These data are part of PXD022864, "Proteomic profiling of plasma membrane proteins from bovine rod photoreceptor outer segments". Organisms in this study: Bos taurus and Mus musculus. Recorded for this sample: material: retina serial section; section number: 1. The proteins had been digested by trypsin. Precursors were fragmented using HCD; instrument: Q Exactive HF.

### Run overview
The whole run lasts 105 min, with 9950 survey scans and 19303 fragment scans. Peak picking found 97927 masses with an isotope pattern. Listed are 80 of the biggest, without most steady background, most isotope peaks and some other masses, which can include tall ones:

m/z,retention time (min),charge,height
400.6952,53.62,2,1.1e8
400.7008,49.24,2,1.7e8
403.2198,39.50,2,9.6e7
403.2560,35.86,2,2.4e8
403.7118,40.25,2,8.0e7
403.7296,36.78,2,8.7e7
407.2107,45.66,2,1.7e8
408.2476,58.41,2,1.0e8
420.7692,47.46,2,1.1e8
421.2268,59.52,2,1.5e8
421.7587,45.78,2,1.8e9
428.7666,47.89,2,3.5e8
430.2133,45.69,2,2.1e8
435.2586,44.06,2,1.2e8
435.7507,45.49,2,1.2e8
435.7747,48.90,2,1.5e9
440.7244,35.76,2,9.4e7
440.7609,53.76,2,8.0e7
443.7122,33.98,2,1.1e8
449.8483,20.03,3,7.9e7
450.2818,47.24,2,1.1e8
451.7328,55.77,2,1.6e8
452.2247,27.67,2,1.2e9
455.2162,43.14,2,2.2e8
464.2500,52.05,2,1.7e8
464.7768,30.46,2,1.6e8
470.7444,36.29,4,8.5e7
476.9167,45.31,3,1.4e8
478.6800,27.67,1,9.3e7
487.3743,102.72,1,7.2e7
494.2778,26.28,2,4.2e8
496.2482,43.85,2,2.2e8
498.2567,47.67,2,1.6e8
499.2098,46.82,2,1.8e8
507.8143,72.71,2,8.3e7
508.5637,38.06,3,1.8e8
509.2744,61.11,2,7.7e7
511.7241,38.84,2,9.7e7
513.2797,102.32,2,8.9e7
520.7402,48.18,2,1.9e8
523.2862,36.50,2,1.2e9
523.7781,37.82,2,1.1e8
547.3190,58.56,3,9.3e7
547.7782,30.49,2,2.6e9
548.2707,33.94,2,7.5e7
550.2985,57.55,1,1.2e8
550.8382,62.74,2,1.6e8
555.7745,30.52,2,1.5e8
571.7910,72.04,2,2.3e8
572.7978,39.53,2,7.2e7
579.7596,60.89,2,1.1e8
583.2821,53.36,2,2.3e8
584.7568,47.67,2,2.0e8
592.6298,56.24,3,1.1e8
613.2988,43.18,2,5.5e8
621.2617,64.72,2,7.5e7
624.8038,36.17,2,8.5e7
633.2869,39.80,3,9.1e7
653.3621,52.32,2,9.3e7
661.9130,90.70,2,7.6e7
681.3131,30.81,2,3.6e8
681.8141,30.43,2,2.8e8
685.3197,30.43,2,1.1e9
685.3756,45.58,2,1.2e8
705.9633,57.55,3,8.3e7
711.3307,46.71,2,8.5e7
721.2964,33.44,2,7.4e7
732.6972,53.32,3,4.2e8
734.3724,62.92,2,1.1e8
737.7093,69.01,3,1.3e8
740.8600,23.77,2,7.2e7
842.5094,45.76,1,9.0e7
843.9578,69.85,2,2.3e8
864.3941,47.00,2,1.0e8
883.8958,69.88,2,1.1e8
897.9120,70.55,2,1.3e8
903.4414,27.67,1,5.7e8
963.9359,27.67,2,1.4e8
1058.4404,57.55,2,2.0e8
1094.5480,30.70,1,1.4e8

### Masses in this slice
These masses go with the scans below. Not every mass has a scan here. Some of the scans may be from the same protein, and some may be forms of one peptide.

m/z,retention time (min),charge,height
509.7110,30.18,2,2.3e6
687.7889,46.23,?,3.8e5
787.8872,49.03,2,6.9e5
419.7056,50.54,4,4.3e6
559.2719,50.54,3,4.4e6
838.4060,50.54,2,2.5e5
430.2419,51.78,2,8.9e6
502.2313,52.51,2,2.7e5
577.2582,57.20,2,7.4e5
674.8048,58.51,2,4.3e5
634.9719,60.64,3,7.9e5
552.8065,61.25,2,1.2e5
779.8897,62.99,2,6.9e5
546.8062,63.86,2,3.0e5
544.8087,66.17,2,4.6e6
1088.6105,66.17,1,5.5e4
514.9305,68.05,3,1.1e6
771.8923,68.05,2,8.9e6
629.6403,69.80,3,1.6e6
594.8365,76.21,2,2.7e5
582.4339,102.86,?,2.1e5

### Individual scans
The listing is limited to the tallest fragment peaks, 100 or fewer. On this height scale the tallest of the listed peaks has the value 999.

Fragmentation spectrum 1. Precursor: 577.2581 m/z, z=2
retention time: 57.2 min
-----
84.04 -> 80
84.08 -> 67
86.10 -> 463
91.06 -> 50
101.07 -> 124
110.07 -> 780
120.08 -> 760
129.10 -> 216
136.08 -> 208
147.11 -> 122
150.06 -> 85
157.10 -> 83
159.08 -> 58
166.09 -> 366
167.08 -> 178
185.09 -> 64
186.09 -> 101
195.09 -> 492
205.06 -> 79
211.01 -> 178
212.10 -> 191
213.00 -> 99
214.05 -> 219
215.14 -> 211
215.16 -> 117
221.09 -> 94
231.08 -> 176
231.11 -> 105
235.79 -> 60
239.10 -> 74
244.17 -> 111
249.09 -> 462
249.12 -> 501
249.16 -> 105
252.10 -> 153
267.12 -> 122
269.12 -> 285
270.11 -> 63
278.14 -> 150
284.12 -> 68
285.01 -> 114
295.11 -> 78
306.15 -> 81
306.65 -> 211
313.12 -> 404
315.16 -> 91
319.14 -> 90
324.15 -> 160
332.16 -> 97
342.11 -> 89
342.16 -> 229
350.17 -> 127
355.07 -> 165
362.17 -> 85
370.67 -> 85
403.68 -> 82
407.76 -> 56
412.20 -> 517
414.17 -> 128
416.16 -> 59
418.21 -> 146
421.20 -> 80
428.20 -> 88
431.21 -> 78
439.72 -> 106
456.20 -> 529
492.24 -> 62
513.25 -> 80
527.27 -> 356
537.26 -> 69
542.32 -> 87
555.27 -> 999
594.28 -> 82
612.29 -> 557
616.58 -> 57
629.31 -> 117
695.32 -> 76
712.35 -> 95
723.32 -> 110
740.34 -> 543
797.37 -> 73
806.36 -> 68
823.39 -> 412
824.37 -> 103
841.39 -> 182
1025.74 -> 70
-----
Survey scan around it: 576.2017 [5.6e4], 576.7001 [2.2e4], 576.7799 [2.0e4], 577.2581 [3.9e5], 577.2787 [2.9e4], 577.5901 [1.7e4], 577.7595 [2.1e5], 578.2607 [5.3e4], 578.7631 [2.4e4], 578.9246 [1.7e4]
Match: HGFNVGQTM(+15.99)F (confidence 99%)
Peaks accounted for: {"166.09": "y1", "313.12": "y2", "414.17": "y3", "195.09": "b2", "342.16": "b3", "456.20": "b4", "555.27": "b5", "278.14": "b5 2+", "612.29": "b6", "306.65": "b6 2+", "740.34": "b7", "370.67": "b7 2+", "841.39": "b8", "421.20": "b8 2+", "249.12": "y2-CH4SO", "350.17": "y3-CH4SO", "324.15": "b3-H2O", "537.26": "b5-H2O", "594.28": "b6-H2O", "723.32": "b7-NH3", "362.17": "b7-NH3 2+", "823.39": "b8-H2O", "824.37": "b8-NH3", "412.20": "b8-H2O 2+", "428.20": "a4", "527.27": "a5", "712.35": "a7", "129.10": "int. VG-CO", "157.10": "int. VG", "186.09": "int. GQ", "231.08": "int. TM(+15.99)-H2O", "249.09": "int. TM(+15.99)", "319.14": "int. GFN", "418.21": "int. GFNV", "84.04": "immonium Q-NH3", "101.07": "immonium Q", "110.07": "immonium H", "120.08": "immonium F"}

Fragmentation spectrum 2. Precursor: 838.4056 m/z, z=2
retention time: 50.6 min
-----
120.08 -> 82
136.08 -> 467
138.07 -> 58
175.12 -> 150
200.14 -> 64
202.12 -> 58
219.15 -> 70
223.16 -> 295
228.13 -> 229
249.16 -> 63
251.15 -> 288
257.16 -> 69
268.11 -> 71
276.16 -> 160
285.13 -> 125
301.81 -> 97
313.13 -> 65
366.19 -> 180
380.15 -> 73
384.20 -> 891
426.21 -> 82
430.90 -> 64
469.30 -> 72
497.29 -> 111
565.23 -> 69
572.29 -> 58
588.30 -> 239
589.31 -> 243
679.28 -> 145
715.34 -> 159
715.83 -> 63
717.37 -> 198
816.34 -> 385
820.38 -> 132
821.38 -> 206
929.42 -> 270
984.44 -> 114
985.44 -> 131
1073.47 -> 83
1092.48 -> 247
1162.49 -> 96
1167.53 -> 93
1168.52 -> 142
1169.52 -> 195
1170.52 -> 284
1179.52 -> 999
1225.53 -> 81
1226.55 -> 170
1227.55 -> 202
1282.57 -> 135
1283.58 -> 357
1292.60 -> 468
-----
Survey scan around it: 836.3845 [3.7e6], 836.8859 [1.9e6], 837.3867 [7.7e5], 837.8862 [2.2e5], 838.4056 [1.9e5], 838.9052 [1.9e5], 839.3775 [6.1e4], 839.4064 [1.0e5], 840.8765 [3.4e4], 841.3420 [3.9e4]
Match: VFHLSYLHNC(+57.02)ETR (confidence 99%)
Peaks accounted for: {"175.12": "y1", "276.16": "y2", "565.23": "y4", "679.28": "y5", "816.34": "y6", "929.42": "y7", "1092.48": "y8", "1179.52": "y9", "1292.60": "y10", "715.34": "y11 2+", "384.20": "b3", "497.29": "b4", "1162.49": "y9-NH3", "366.19": "b3-H2O", "219.15": "a2", "223.16": "int. HL-CO", "251.15": "int. HL", "285.13": "int. FH", "120.08": "immonium F", "136.08": "immonium Y"}

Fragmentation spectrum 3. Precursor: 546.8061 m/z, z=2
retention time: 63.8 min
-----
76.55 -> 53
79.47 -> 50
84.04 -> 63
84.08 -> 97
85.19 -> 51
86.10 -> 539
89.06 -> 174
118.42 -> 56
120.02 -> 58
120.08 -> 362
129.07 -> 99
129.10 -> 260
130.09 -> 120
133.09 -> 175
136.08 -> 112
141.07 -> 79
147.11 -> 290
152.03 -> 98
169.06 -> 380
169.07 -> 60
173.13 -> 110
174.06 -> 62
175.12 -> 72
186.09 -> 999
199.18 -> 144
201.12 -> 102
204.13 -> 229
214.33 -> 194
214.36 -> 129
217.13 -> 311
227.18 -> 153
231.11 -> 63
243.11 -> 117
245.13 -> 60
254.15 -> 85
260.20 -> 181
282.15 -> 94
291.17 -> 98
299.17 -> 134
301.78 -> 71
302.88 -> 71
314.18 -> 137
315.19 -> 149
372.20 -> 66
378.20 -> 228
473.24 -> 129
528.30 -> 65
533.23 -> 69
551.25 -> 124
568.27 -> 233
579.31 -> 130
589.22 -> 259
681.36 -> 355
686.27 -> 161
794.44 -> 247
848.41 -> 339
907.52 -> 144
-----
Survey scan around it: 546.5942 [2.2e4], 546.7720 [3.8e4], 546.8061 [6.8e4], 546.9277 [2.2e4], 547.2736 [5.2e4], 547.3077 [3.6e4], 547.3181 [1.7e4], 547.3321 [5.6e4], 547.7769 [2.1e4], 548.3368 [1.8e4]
Match: GQILLW(+3.99)SGSK (confidence 90%)
Peaks accounted for: {"147.11": "y1", "291.17": "y3", "378.20": "y4", "568.27": "y5", "681.36": "y6", "794.44": "y7", "907.52": "y8", "186.09": "b2", "299.17": "b3", "129.10": "y1-H2O", "130.09": "y1-NH3", "551.25": "y5-NH3", "169.06": "b2-NH3", "282.15": "b3-NH3", "199.18": "int. IL-CO", "227.18": "int. IL", "84.04": "immonium Q-NH3", "84.08": "immonium K-NH3", "86.10": "immonium L/I"}

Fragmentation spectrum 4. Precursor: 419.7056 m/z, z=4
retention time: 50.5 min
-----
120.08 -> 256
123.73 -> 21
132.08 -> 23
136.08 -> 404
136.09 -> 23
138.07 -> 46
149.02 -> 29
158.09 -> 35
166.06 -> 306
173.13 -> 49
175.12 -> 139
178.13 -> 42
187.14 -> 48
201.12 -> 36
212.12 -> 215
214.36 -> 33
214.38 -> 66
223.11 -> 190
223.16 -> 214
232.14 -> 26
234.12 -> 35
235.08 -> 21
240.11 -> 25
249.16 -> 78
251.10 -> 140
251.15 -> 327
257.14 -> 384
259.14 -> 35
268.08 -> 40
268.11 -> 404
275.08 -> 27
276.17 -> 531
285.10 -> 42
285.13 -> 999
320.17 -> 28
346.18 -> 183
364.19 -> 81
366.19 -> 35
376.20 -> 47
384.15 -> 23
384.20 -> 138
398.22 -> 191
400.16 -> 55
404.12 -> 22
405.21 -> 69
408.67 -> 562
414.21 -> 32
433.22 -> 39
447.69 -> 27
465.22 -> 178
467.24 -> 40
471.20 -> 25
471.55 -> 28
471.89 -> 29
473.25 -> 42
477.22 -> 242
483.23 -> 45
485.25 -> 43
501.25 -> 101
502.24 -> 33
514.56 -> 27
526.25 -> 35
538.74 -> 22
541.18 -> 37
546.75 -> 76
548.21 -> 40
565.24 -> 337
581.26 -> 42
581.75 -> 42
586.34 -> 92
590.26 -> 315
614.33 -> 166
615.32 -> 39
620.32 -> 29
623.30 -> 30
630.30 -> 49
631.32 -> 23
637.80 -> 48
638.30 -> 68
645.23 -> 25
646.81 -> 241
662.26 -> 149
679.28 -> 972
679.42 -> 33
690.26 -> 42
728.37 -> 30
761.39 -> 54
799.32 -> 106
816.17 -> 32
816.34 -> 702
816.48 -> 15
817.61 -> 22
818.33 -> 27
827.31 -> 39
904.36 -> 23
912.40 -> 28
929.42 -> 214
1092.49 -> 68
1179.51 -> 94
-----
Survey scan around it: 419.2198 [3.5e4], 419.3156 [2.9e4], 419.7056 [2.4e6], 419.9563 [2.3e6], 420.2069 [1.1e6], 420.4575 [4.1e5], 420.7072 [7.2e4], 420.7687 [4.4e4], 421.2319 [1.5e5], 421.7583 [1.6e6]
Same neutral mass as scan 2, in a different charge state and at about the same time. Recurring here: that scan's y1, y2, y4, y5, y6, y7, y8 and y9.
Match: VFHLSYLHNC(+57.02)ETR (confidence 99%)
Peaks accounted for: {"175.12": "y1", "276.17": "y2", "405.21": "y3", "565.24": "y4", "679.28": "y5", "816.34": "y6", "408.67": "y6 2+", "929.42": "y7", "465.22": "y7 2+", "1092.49": "y8", "546.75": "y8 2+", "1179.51": "y9", "590.26": "y9 2+", "646.81": "y10 2+", "477.22": "y11 3+", "526.25": "y12 3+", "384.20": "b3", "158.09": "y1-NH3", "259.14": "y2-NH3", "548.21": "y4-NH3", "662.26": "y5-NH3", "799.32": "y6-NH3", "400.16": "y6-NH3 2+", "912.40": "y7-NH3", "581.26": "y9-H2O 2+", "581.75": "y9-NH3 2+", "637.80": "y10-H2O 2+", "638.30": "y10-NH3 2+", "173.13": "int. LS-CO", "201.12": "int. LS", "223.11": "int. SY-CO", "223.16": "int. HL-CO", "251.10": "int. SY", "251.15": "int. HL", "257.14": "int. FH-CO", "275.08": "int. NC(+57.02)", "285.13": "int. FH", "346.18": "int. LSY-H2O", "364.19": "int. LSY", "398.22": "int. FHL", "404.12": "int. NC(+57.02)E", "414.21": "int. YLH", "485.25": "int. FHLS", "501.25": "int. HLSY", "541.18": "int. HNC(+57.02)E", "120.08": "immonium F", "136.08": "immonium Y"}

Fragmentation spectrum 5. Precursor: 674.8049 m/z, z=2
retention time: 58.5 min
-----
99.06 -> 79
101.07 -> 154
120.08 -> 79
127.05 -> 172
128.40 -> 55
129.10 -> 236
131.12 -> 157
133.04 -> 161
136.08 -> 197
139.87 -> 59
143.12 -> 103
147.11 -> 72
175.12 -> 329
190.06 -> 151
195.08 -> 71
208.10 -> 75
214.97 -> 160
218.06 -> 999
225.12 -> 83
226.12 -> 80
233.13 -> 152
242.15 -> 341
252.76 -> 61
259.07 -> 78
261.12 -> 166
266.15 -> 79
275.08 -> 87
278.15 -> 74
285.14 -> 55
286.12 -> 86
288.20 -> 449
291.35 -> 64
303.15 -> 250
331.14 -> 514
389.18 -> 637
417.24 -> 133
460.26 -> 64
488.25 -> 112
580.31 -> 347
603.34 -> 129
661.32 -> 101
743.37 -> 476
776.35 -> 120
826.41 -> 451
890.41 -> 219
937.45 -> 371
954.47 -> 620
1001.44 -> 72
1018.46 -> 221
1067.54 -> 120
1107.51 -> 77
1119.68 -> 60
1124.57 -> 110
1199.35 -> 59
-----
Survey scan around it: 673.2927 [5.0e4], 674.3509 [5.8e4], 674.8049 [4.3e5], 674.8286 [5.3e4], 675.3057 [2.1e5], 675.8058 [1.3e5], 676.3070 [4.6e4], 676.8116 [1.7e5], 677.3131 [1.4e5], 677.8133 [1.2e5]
Match: C(+57.02)GIQM(+15.99)YYELR (confidence 99%)
Peaks accounted for: {"175.12": "y1", "288.20": "y2", "417.24": "y3", "580.31": "y4", "743.37": "y5", "890.41": "y6", "1018.46": "y7", "218.06": "b2", "331.14": "b3", "826.41": "y6-CH4SO", "954.47": "y7-CH4SO", "1001.44": "y7-NH3", "1124.57": "y9-CH4SO", "133.04": "a1", "190.06": "a2", "303.15": "a3", "242.15": "int. IQ", "389.18": "int. IQM(+15.99)", "101.07": "immonium Q", "136.08": "immonium Y"}

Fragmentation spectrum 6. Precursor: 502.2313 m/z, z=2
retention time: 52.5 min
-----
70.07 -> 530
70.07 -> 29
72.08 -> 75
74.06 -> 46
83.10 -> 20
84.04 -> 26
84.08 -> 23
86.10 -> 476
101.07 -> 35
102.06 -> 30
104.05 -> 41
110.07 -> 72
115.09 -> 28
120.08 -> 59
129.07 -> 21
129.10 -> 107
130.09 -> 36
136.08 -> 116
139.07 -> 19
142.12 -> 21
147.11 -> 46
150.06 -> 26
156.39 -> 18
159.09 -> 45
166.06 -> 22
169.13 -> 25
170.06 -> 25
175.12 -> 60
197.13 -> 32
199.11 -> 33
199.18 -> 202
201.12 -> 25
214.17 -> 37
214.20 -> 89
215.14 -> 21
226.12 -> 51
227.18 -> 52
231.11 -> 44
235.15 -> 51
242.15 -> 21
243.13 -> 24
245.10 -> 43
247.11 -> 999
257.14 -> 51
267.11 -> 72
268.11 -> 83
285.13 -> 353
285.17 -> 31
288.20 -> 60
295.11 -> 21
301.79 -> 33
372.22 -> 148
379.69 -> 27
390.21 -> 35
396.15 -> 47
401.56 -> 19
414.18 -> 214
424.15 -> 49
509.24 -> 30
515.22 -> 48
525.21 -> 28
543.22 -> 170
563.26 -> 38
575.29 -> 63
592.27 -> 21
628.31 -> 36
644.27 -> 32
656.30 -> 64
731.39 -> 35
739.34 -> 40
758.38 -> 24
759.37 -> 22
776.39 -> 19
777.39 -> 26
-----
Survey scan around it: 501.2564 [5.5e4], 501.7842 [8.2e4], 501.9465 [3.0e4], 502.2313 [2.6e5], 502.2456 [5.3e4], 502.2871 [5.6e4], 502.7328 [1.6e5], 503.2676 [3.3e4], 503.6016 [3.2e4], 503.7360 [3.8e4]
Match: FHEEITPM (confidence 98%)
Peaks accounted for: {"150.06": "y1", "247.11": "y2", "285.13": "b2", "414.18": "b3", "543.22": "b4", "656.30": "b5", "525.21": "b4-H2O", "739.34": "b6-H2O", "257.14": "a2", "515.22": "a4", "628.31": "a5", "197.13": "int. IT-H2O", "199.11": "int. TP", "215.14": "int. IT", "243.13": "int. EI", "267.11": "int. HE", "396.15": "int. HEE", "70.07": "immonium P", "74.06": "immonium T", "84.04": "immonium E-H2O", "86.10": "immonium L/I", "102.06": "immonium E", "104.05": "immonium M", "110.07": "immonium H", "120.08": "immonium F"}

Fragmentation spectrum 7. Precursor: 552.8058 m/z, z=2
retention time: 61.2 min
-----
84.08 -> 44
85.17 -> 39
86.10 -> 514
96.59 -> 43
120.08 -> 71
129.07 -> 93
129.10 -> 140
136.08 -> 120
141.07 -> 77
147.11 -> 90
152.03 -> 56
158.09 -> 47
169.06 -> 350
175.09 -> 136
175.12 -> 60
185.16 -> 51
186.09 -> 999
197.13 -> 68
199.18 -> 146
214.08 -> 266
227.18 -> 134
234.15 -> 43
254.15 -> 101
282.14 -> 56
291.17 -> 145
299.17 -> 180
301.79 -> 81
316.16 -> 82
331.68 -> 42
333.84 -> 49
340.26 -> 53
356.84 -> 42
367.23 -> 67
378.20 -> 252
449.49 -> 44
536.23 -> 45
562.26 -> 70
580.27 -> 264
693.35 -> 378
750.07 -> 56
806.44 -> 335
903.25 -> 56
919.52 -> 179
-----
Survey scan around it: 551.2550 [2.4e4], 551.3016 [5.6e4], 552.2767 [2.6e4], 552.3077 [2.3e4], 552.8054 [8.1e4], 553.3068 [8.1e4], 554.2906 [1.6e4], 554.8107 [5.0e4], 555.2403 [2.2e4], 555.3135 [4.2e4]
Against scan 3, the neutral mass is about 12.00 Da heavier. Recurring here: that scan's b2, b3, y1, y3 and y4. Shifted by that mass: scan 3's y5 to 580.27, y6 to 693.35, y7 to 806.44, y8 to 919.52.
Match: GQILLW(+15.99)SGSK (confidence 90%)
Peaks accounted for: {"147.11": "y1", "234.15": "y2", "291.17": "y3", "378.20": "y4", "580.27": "y5", "693.35": "y6", "806.44": "y7", "919.52": "y8", "186.09": "b2", "299.17": "b3", "129.10": "y1-H2O", "562.26": "y5-H2O", "169.06": "b2-NH3", "282.14": "b3-NH3", "158.09": "a2", "199.18": "int. IL-CO", "227.18": "int. IL", "316.16": "int. LW(+15.99)", "340.26": "int. ILL", "84.08": "immonium K-NH3", "86.10": "immonium L/I"}

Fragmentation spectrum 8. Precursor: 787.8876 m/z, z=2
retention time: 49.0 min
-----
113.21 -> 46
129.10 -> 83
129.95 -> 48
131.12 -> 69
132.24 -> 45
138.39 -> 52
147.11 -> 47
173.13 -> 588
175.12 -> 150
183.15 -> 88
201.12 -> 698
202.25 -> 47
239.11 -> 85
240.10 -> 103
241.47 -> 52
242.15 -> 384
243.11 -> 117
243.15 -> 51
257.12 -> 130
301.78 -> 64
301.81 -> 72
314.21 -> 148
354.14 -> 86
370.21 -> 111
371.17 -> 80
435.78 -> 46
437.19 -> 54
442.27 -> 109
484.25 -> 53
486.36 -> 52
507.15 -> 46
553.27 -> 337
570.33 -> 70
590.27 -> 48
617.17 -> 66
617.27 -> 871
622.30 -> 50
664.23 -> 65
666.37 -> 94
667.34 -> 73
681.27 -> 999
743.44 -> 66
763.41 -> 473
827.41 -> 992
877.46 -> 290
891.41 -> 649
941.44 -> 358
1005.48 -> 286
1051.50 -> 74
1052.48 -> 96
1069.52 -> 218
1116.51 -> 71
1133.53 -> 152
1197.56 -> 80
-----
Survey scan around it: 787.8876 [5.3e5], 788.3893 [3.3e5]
Match: TVLQQNPIPM(+15.99)M(+15.99)DR (confidence 99%)
Peaks accounted for: {"175.12": "y1", "437.19": "y3", "681.27": "y5", "891.41": "y7", "1133.53": "y9", "201.12": "b2", "314.21": "b3", "442.27": "b4", "570.33": "b5", "617.27": "y5-CH4SO", "664.23": "y5-NH3", "827.41": "y7-CH4SO", "1069.52": "y9-CH4SO", "666.37": "b6-H2O", "667.34": "b6-NH3", "763.41": "b7-H2O", "173.13": "a2", "242.15": "int. LQ", "243.11": "int. QN", "257.12": "int. QQ", "370.21": "int. LQQ", "371.17": "int. QQN", "484.25": "int. LQQN"}

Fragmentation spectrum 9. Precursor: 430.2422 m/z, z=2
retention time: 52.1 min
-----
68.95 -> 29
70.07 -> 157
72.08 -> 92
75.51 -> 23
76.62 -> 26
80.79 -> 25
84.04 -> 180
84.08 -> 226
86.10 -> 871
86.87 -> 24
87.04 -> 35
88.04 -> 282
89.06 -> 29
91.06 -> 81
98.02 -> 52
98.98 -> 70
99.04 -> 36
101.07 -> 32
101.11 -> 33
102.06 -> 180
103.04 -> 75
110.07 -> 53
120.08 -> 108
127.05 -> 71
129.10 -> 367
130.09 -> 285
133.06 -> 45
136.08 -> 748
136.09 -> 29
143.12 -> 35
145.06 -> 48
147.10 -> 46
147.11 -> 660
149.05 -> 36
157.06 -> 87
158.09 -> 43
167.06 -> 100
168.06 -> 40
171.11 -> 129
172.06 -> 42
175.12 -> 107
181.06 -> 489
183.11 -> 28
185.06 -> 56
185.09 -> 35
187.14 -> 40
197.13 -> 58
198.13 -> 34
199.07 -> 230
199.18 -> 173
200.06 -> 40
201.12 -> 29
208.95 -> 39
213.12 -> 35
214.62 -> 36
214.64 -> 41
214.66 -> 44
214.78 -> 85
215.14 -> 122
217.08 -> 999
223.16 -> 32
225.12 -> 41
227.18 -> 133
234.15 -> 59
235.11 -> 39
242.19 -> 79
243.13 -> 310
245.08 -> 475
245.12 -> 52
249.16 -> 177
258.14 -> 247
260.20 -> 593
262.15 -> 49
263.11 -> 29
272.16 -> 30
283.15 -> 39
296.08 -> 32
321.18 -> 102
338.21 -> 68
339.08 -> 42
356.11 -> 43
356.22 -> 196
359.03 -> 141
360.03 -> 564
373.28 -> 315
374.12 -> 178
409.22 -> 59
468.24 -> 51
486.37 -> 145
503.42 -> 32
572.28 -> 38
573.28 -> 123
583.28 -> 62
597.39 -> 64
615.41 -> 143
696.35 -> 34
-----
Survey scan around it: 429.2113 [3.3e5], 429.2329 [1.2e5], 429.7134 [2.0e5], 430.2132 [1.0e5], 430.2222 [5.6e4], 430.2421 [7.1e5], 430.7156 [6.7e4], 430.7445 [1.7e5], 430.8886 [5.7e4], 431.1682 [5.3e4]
Match: DEEILLK (confidence 45%) or DEEIILK (confidence 45%) or DEELIIK (confidence 10%)
Mass alone cannot separate the I and L versions.
Fragments explained for the first candidate: {"147.11": "y1", "260.20": "y2", "373.28": "y3", "486.37": "y4", "615.41": "y5", "245.08": "b2", "374.12": "b3", "129.10": "y1-H2O", "130.09": "y1-NH3", "242.19": "y2-H2O", "597.39": "y5-H2O", "356.11": "b3-H2O", "88.04": "a1", "217.08": "a2", "338.21": "int. EIL-H2O", "356.22": "int. EIL", "84.04": "immonium E-H2O", "84.08": "immonium K-NH3", "86.10": "immonium L/I", "101.11": "immonium K", "102.06": "immonium E"}

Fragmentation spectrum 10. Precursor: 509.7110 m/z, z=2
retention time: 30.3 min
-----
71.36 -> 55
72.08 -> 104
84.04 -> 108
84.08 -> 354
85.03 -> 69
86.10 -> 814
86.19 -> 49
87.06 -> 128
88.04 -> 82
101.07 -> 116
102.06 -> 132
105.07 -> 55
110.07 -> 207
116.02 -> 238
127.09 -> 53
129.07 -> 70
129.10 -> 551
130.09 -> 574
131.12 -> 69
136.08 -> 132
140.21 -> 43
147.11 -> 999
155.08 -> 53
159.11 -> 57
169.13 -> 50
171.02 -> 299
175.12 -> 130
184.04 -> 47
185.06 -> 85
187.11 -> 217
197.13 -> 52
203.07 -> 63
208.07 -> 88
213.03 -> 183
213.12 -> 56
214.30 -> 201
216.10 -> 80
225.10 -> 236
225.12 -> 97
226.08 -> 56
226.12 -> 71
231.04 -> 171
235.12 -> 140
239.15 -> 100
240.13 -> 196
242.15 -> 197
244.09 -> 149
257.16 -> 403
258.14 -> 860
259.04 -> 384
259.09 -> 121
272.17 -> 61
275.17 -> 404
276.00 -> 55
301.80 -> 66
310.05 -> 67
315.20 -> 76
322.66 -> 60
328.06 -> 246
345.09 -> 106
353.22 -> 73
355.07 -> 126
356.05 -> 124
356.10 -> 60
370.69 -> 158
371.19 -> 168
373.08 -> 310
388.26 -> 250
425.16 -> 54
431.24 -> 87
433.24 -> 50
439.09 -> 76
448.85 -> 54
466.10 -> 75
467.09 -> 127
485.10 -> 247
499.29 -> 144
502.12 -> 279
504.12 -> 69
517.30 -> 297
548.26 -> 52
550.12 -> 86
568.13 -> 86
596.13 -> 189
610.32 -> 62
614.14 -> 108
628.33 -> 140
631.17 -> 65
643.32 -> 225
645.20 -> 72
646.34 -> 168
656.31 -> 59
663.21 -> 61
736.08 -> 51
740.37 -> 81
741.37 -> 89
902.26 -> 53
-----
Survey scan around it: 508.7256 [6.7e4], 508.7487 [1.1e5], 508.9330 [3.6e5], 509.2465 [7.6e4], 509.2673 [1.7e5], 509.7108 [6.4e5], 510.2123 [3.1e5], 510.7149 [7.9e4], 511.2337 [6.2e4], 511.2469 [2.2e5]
Match: C(+39.99)DNEEIQK (confidence 75%)
Peaks accounted for: {"147.11": "y1", "275.17": "y2", "388.26": "y3", "517.30": "y4", "646.34": "y5", "259.04": "b2", "373.08": "b3", "502.12": "b4", "631.17": "b5", "129.10": "y1-H2O", "130.09": "y1-NH3", "257.16": "y2-H2O", "258.14": "y2-NH3", "499.29": "y4-H2O", "628.33": "y5-H2O", "355.07": "b3-H2O", "356.05": "b3-NH3", "485.10": "b4-NH3", "614.14": "b5-NH3", "116.02": "a1", "231.04": "a2", "345.09": "a3", "216.10": "int. NE-CO", "226.08": "int. NE-H2O", "242.15": "int. IQ", "244.09": "int. NE", "259.09": "int. EE", "371.19": "int. EIQ", "84.04": "immonium E-H2O", "84.08": "immonium K-NH3", "86.10": "immonium L/I", "87.06": "immonium N", "88.04": "immonium D", "101.07": "immonium Q", "102.06": "immonium E"}

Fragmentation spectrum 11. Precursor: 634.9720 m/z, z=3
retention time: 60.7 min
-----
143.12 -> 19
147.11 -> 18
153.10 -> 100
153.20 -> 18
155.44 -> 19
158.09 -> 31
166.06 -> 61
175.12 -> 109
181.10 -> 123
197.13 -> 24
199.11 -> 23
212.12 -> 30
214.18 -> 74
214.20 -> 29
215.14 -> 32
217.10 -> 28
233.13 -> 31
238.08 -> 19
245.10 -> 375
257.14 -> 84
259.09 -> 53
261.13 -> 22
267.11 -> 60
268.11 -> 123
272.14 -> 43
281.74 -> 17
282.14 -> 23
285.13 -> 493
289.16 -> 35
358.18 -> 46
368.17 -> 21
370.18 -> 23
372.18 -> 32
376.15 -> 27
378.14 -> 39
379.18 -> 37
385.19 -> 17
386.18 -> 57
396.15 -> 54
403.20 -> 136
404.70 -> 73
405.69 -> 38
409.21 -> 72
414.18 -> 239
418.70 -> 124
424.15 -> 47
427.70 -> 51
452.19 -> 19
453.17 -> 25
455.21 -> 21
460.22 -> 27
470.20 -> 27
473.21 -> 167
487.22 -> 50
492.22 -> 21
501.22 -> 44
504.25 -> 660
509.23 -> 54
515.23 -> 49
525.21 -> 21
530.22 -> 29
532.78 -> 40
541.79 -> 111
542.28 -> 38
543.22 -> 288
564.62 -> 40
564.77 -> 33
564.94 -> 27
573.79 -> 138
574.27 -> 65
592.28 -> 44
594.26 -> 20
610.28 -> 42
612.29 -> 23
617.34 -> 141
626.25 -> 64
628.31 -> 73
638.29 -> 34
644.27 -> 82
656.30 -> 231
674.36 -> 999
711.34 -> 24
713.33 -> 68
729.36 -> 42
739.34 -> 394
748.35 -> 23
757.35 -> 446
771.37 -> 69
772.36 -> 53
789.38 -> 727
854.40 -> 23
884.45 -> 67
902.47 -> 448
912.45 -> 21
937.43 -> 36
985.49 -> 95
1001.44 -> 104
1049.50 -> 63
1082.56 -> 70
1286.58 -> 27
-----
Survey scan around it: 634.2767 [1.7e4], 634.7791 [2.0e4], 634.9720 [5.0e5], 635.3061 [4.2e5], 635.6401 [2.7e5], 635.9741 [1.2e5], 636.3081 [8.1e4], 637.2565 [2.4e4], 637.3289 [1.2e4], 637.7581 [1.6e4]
Relative to scan 6, the neutral mass is about 899.45 Da heavier. Recurring here: that scan's b2, b3, b4 and b5. Shifted by that mass: scan 6's y1 to 1049.50 (y9 here).
Match: FHEEITPM(+15.99)LDGITNNR (confidence 99%)
Peaks accounted for: {"175.12": "y1", "289.16": "y2", "403.20": "y3", "504.25": "y4", "617.34": "y5", "674.36": "y6", "789.38": "y7", "902.47": "y8", "1049.50": "y9", "573.79": "y10 2+", "285.13": "b2", "414.18": "b3", "543.22": "b4", "656.30": "b5", "757.35": "b6", "379.18": "b6 2+", "854.40": "b7", "427.70": "b7 2+", "1001.44": "b8", "501.22": "b8 2+", "1286.58": "b11", "158.09": "y1-NH3", "272.14": "y2-NH3", "385.19": "y3-H2O", "487.22": "y4-NH3", "771.37": "y7-H2O", "772.36": "y7-NH3", "884.45": "y8-H2O", "1082.56": "y10-CH4SO", "541.79": "y10-CH4SO 2+", "564.77": "y10-H2O 2+", "525.21": "b4-H2O", "638.29": "b5-H2O", "739.34": "b6-H2O", "370.18": "b6-H2O 2+", "418.70": "b7-H2O 2+", "492.22": "b8-H2O 2+", "257.14": "a2", "386.18": "a3", "515.23": "a4", "628.31": "a5", "729.36": "a6", "181.10": "int. TP-H2O", "197.13": "int. IT-H2O", "199.11": "int. TP", "215.14": "int. IT", "217.10": "int. PM(+15.99)-CO", "233.13": "int. M(+15.99)L-CO", "245.10": "int. PM(+15.99)", "259.09": "int. EE", "261.13": "int. M(+15.99)L", "267.11": "int. HE", "358.18": "int. PM(+15.99)L", "372.18": "int. EEI", "376.15": "int. M(+15.99)LD", "378.14": "int. HEE-H2O", "396.15": "int. HEE", "473.21": "int. PM(+15.99)LD", "509.23": "int. HEEI", "530.22": "int. PM(+15.99)LDG"}

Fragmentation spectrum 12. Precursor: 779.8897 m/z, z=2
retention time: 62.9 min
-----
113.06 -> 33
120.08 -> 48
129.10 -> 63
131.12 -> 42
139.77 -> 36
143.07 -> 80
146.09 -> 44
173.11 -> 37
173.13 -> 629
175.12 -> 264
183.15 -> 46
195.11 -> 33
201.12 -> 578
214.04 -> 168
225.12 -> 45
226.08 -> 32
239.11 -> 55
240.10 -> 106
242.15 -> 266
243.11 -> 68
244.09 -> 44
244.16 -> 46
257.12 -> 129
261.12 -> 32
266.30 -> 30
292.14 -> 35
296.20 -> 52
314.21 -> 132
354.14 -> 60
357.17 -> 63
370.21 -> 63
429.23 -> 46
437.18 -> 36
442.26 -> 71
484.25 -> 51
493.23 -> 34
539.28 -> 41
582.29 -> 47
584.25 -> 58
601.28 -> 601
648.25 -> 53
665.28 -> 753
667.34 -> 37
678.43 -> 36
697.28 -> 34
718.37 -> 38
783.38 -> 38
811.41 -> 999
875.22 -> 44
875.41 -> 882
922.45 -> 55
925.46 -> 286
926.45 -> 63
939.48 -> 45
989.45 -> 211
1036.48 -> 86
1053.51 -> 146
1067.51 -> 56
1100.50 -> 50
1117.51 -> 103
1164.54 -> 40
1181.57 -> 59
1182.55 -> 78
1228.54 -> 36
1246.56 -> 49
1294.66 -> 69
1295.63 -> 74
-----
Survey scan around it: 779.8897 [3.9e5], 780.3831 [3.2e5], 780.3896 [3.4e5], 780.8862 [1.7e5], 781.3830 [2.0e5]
Relative to scan 8, the neutral mass is about 16.00 Da lighter. Shared peaks include that scan's b2, b3, b4, y1 and y3. Shifted by that mass: that scan's y5 to 665.28, y7 to 875.41, y9 to 1117.51.
Match: TVLQQNPIPMM(+15.99)DR (confidence 90%) or TVLQQNPIPM(+15.99)MDR (confidence 5%)
The fragments leave the site open.
Fragments explained for the first candidate: {"175.12": "y1", "437.18": "y3", "665.28": "y5", "875.41": "y7", "989.45": "y8", "1117.51": "y9", "201.12": "b2", "314.21": "b3", "442.26": "b4", "601.28": "y5-CH4SO", "648.25": "y5-NH3", "811.41": "y7-CH4SO", "925.46": "y8-CH4SO", "1053.51": "y9-CH4SO", "1181.57": "y10-CH4SO", "1228.54": "y10-NH3", "1294.66": "y11-CH4SO", "296.20": "b3-H2O", "667.34": "b6-NH3", "173.13": "a2", "242.15": "int. LQ", "243.11": "int. QN", "257.12": "int. QQ", "370.21": "int. LQQ", "484.25": "int. LQQN"}

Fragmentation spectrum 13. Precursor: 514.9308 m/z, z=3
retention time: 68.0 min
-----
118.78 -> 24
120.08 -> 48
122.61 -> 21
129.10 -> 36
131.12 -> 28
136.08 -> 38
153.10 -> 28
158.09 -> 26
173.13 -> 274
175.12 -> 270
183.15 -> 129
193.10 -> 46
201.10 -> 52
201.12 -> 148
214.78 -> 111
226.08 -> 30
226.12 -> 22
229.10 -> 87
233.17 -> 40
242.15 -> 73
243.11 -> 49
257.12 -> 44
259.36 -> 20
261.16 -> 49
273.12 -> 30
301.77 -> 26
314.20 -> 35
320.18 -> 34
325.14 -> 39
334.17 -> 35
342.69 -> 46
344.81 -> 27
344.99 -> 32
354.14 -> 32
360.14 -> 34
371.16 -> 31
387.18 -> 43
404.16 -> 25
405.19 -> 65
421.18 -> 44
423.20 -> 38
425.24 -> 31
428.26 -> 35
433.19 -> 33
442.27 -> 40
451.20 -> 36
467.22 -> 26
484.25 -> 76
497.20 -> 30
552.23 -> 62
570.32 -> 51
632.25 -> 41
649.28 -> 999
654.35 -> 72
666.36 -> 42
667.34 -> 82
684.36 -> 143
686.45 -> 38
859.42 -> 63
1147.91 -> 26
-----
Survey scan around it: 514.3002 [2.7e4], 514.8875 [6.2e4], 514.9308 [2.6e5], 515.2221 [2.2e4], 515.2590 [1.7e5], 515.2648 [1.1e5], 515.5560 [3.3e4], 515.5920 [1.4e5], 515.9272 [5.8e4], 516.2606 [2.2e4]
Relative to scan 12, the neutral mass is about 15.99 Da lighter. Recurring here: scan 12's b2, b3, b4 and y1. Shifted by that mass: that scan's y3 to 421.18, y5 to 649.28, y7 to 859.42.
Match: TVLQQNPIPMMDR (confidence 99%)
Peaks accounted for: {"175.12": "y1", "421.18": "y3", "552.23": "y4", "649.28": "y5", "325.14": "y5 2+", "859.42": "y7", "201.12": "b2", "314.20": "b3", "442.27": "b4", "570.32": "b5", "684.36": "b6", "158.09": "y1-NH3", "273.12": "y2-NH3", "404.16": "y3-NH3", "632.25": "y5-NH3", "425.24": "b4-NH3", "666.36": "b6-H2O", "667.34": "b6-NH3", "173.13": "a2", "201.10": "int. PM-CO", "229.10": "int. PM", "242.15": "int. LQ", "243.11": "int. QN", "257.12": "int. QQ", "360.14": "int. PMM", "371.16": "int. QQN", "484.25": "int. LQQN"}

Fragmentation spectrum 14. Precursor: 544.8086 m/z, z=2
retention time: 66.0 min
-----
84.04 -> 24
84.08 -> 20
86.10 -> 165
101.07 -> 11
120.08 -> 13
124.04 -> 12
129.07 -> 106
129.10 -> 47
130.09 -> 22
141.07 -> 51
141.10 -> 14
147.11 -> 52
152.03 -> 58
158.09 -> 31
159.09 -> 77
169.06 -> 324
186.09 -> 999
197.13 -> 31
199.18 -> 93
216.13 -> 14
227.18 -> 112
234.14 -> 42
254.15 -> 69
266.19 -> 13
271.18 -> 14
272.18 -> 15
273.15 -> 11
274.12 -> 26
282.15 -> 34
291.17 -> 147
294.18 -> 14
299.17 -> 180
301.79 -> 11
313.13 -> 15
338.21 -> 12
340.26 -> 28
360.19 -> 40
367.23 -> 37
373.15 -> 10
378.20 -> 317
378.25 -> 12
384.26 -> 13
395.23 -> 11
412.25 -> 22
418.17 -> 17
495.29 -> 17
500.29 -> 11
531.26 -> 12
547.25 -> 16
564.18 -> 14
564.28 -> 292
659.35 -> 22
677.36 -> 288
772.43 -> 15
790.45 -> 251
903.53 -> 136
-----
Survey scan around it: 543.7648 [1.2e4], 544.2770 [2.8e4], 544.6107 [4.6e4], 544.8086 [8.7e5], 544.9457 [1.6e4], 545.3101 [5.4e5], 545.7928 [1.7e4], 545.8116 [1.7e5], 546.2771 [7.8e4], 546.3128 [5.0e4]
Against scan 3, this peptide measures about 4.00 Da lighter. Shared peaks include that scan's b2, b3, y1, y3 and y4. Moved by the same mass: scan 3's y5 to 564.28, y6 to 677.36, y7 to 790.45, y8 to 903.53.
Match: GQILLWSGSK (confidence 99%)
Peaks accounted for: {"147.11": "y1", "234.14": "y2", "291.17": "y3", "378.20": "y4", "564.28": "y5", "677.36": "y6", "790.45": "y7", "903.53": "y8", "186.09": "b2", "299.17": "b3", "412.25": "b4", "129.10": "y1-H2O", "130.09": "y1-NH3", "216.13": "y2-H2O", "273.15": "y3-H2O", "360.19": "y4-H2O", "547.25": "y5-NH3", "659.35": "y6-H2O", "772.43": "y7-H2O", "169.06": "b2-NH3", "282.15": "b3-NH3", "395.23": "b4-NH3", "158.09": "a2", "271.18": "a3", "384.26": "a4", "199.18": "int. IL-CO", "227.18": "int. IL", "274.12": "int. WS", "340.26": "int. ILL", "418.17": "int. WSGS", "500.29": "int. LLWS", "84.04": "immonium Q-NH3", "84.08": "immonium K-NH3", "86.10": "immonium L/I", "101.07": "immonium Q", "159.09": "immonium W"}

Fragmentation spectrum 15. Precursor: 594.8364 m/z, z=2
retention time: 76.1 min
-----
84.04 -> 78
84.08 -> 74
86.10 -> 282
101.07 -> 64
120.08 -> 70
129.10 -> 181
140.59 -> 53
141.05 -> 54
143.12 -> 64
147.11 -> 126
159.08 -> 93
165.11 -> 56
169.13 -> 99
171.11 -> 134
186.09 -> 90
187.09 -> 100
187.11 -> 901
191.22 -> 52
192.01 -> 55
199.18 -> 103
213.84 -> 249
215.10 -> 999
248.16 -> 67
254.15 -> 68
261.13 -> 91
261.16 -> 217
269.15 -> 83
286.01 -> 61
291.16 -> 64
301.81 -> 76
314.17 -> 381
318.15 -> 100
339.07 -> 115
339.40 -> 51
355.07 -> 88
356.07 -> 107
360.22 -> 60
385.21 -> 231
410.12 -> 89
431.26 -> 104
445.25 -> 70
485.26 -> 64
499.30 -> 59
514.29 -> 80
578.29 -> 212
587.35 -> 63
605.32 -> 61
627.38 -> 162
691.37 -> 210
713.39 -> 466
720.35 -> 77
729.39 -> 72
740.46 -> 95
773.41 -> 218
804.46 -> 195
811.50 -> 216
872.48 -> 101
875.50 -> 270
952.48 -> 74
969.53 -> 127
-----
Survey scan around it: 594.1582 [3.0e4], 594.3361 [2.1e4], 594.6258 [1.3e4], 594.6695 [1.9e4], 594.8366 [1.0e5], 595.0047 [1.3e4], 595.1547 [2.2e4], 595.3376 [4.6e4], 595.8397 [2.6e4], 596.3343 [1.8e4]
Match: DVVAIIM(+15.99)AVNK (confidence 99%)
Peaks accounted for: {"147.11": "y1", "261.16": "y2", "360.22": "y3", "431.26": "y4", "578.29": "y5", "691.37": "y6", "804.46": "y7", "875.50": "y8", "215.10": "b2", "314.17": "b3", "385.21": "b4", "129.10": "y1-H2O", "514.29": "y5-CH4SO", "627.38": "y6-CH4SO", "740.46": "y7-CH4SO", "811.50": "y8-CH4SO", "187.11": "a2", "143.12": "int. VA-CO", "171.11": "int. VA", "261.13": "int. IM(+15.99)", "318.15": "int. M(+15.99)AV", "445.25": "int. AIIM(+15.99)", "84.08": "immonium K-NH3", "86.10": "immonium L/I"}

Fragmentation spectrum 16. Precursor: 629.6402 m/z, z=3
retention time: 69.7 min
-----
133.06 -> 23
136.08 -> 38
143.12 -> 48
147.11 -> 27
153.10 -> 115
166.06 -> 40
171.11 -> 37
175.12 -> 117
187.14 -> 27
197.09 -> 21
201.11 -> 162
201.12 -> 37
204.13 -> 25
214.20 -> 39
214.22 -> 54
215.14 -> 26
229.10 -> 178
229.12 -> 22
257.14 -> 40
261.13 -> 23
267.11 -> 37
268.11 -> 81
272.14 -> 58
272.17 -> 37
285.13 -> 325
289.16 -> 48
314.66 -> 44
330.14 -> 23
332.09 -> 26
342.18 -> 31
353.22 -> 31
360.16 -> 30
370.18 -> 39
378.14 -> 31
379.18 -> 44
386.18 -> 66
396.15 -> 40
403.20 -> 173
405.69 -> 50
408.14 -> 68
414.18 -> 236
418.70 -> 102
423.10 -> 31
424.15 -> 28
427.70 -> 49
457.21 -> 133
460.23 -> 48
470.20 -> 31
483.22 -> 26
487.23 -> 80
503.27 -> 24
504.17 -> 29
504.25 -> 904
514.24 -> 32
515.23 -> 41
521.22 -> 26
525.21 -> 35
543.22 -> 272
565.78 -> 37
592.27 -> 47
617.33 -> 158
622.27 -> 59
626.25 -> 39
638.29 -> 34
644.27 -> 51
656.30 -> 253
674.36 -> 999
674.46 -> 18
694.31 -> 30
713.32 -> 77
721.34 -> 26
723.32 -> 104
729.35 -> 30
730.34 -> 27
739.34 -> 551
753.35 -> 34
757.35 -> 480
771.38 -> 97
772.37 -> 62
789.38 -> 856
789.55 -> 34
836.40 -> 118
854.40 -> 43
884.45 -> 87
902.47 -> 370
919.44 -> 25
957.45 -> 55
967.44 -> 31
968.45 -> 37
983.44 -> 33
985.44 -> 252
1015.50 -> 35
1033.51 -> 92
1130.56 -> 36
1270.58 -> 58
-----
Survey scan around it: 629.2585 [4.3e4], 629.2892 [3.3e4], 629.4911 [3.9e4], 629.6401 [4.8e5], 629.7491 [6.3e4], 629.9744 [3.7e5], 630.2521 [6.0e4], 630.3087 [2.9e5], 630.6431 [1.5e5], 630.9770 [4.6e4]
Relative to scan 11, this peptide measures about 16.00 Da lighter. The peaks in common include that scan's y1, y2, y3, y4, y5, y6, y7 and y8. Shifted by that mass, divided by the ion's charge: scan 11's b8 to 985.44, b11 to 1270.58, y9 to 1033.51, y10 2+ to 565.78.
Match: FHEEITPMLDGITNNR (confidence 99%)
Peaks accounted for: {"175.12": "y1", "289.16": "y2", "403.20": "y3", "504.25": "y4", "617.33": "y5", "674.36": "y6", "789.38": "y7", "902.47": "y8", "1033.51": "y9", "1130.56": "y10", "565.78": "y10 2+", "285.13": "b2", "414.18": "b3", "543.22": "b4", "656.30": "b5", "757.35": "b6", "379.18": "b6 2+", "854.40": "b7", "427.70": "b7 2+", "985.44": "b8", "1270.58": "b11", "272.14": "y2-NH3", "487.23": "y4-NH3", "771.38": "y7-H2O", "884.45": "y8-H2O", "1015.50": "y9-H2O", "525.21": "b4-H2O", "638.29": "b5-H2O", "739.34": "b6-H2O", "370.18": "b6-H2O 2+", "836.40": "b7-H2O", "418.70": "b7-H2O 2+", "967.44": "b8-H2O", "257.14": "a2", "386.18": "a3", "515.23": "a4", "957.45": "a8", "143.12": "int. GI-CO", "171.11": "int. GI", "187.14": "int. IT-CO", "201.11": "int. PM-CO", "215.14": "int. IT", "229.10": "int. PM", "267.11": "int. HE", "330.14": "int. TNN", "342.18": "int. PML", "360.16": "int. MLD", "378.14": "int. HEE-H2O", "396.15": "int. HEE", "457.21": "int. PMLD", "514.24": "int. PMLDG", "968.45": "b8-H2O M+1"}

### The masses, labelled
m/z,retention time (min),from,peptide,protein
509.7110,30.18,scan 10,C(+39.99)DNEEIQK (uncertain),"Pde6a, if the peptide is right"
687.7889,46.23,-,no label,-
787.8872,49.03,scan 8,TVLQQNPIPM(+15.99)M(+15.99)DR,Pde6a
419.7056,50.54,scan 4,VFHLSYLHNC(+57.02)ETR,Pde6a
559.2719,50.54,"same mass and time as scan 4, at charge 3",VFHLSYLHNC(+57.02)ETR,Pde6a
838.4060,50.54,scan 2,VFHLSYLHNC(+57.02)ETR,Pde6a
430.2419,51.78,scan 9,DEEILLK (I or L uncertain),Pde6a (or a close relative)
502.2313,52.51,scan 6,FHEEITPM,Pde6a
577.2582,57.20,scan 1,HGFNVGQTM(+15.99)F,Pde6a (or a close relative)
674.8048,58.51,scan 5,C(+57.02)GIQM(+15.99)YYELR,Pde6a
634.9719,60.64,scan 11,FHEEITPM(+15.99)LDGITNNR,Pde6a
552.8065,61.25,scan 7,GQILLW(+15.99)SGSK,Pde6a
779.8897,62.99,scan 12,TVLQQNPIPMM(+15.99)DR (site uncertain),Pde6a
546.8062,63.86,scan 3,GQILLW(+3.99)SGSK,Pde6a
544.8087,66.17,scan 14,GQILLWSGSK,Pde6a
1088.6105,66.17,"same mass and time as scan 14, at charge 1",GQILLWSGSK,Pde6a
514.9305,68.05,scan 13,TVLQQNPIPMMDR,Pde6a
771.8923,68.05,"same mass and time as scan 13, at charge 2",TVLQQNPIPMMDR,Pde6a
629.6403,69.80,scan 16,FHEEITPMLDGITNNR,Pde6a
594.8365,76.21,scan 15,DVVAIIM(+15.99)AVNK,Pde6a
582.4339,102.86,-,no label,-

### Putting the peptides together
- Scans 1, 2, 3, 4, 5, 6, 7, 8, 9, 11, 12, 13, 14, 15 and 16: 9 peptides of Rod cGMP-specific 3',5'-cyclic phosphodiesterase subunit alpha (Pde6a, P27664). These scans cover residues 187-197, 207-213, 224-236, 238-247, 521-530, 563-572, 751-763 and 791-806 of its 859 residues. 2 of the peptides could also come from a close relative. Scan 10 may belong here too.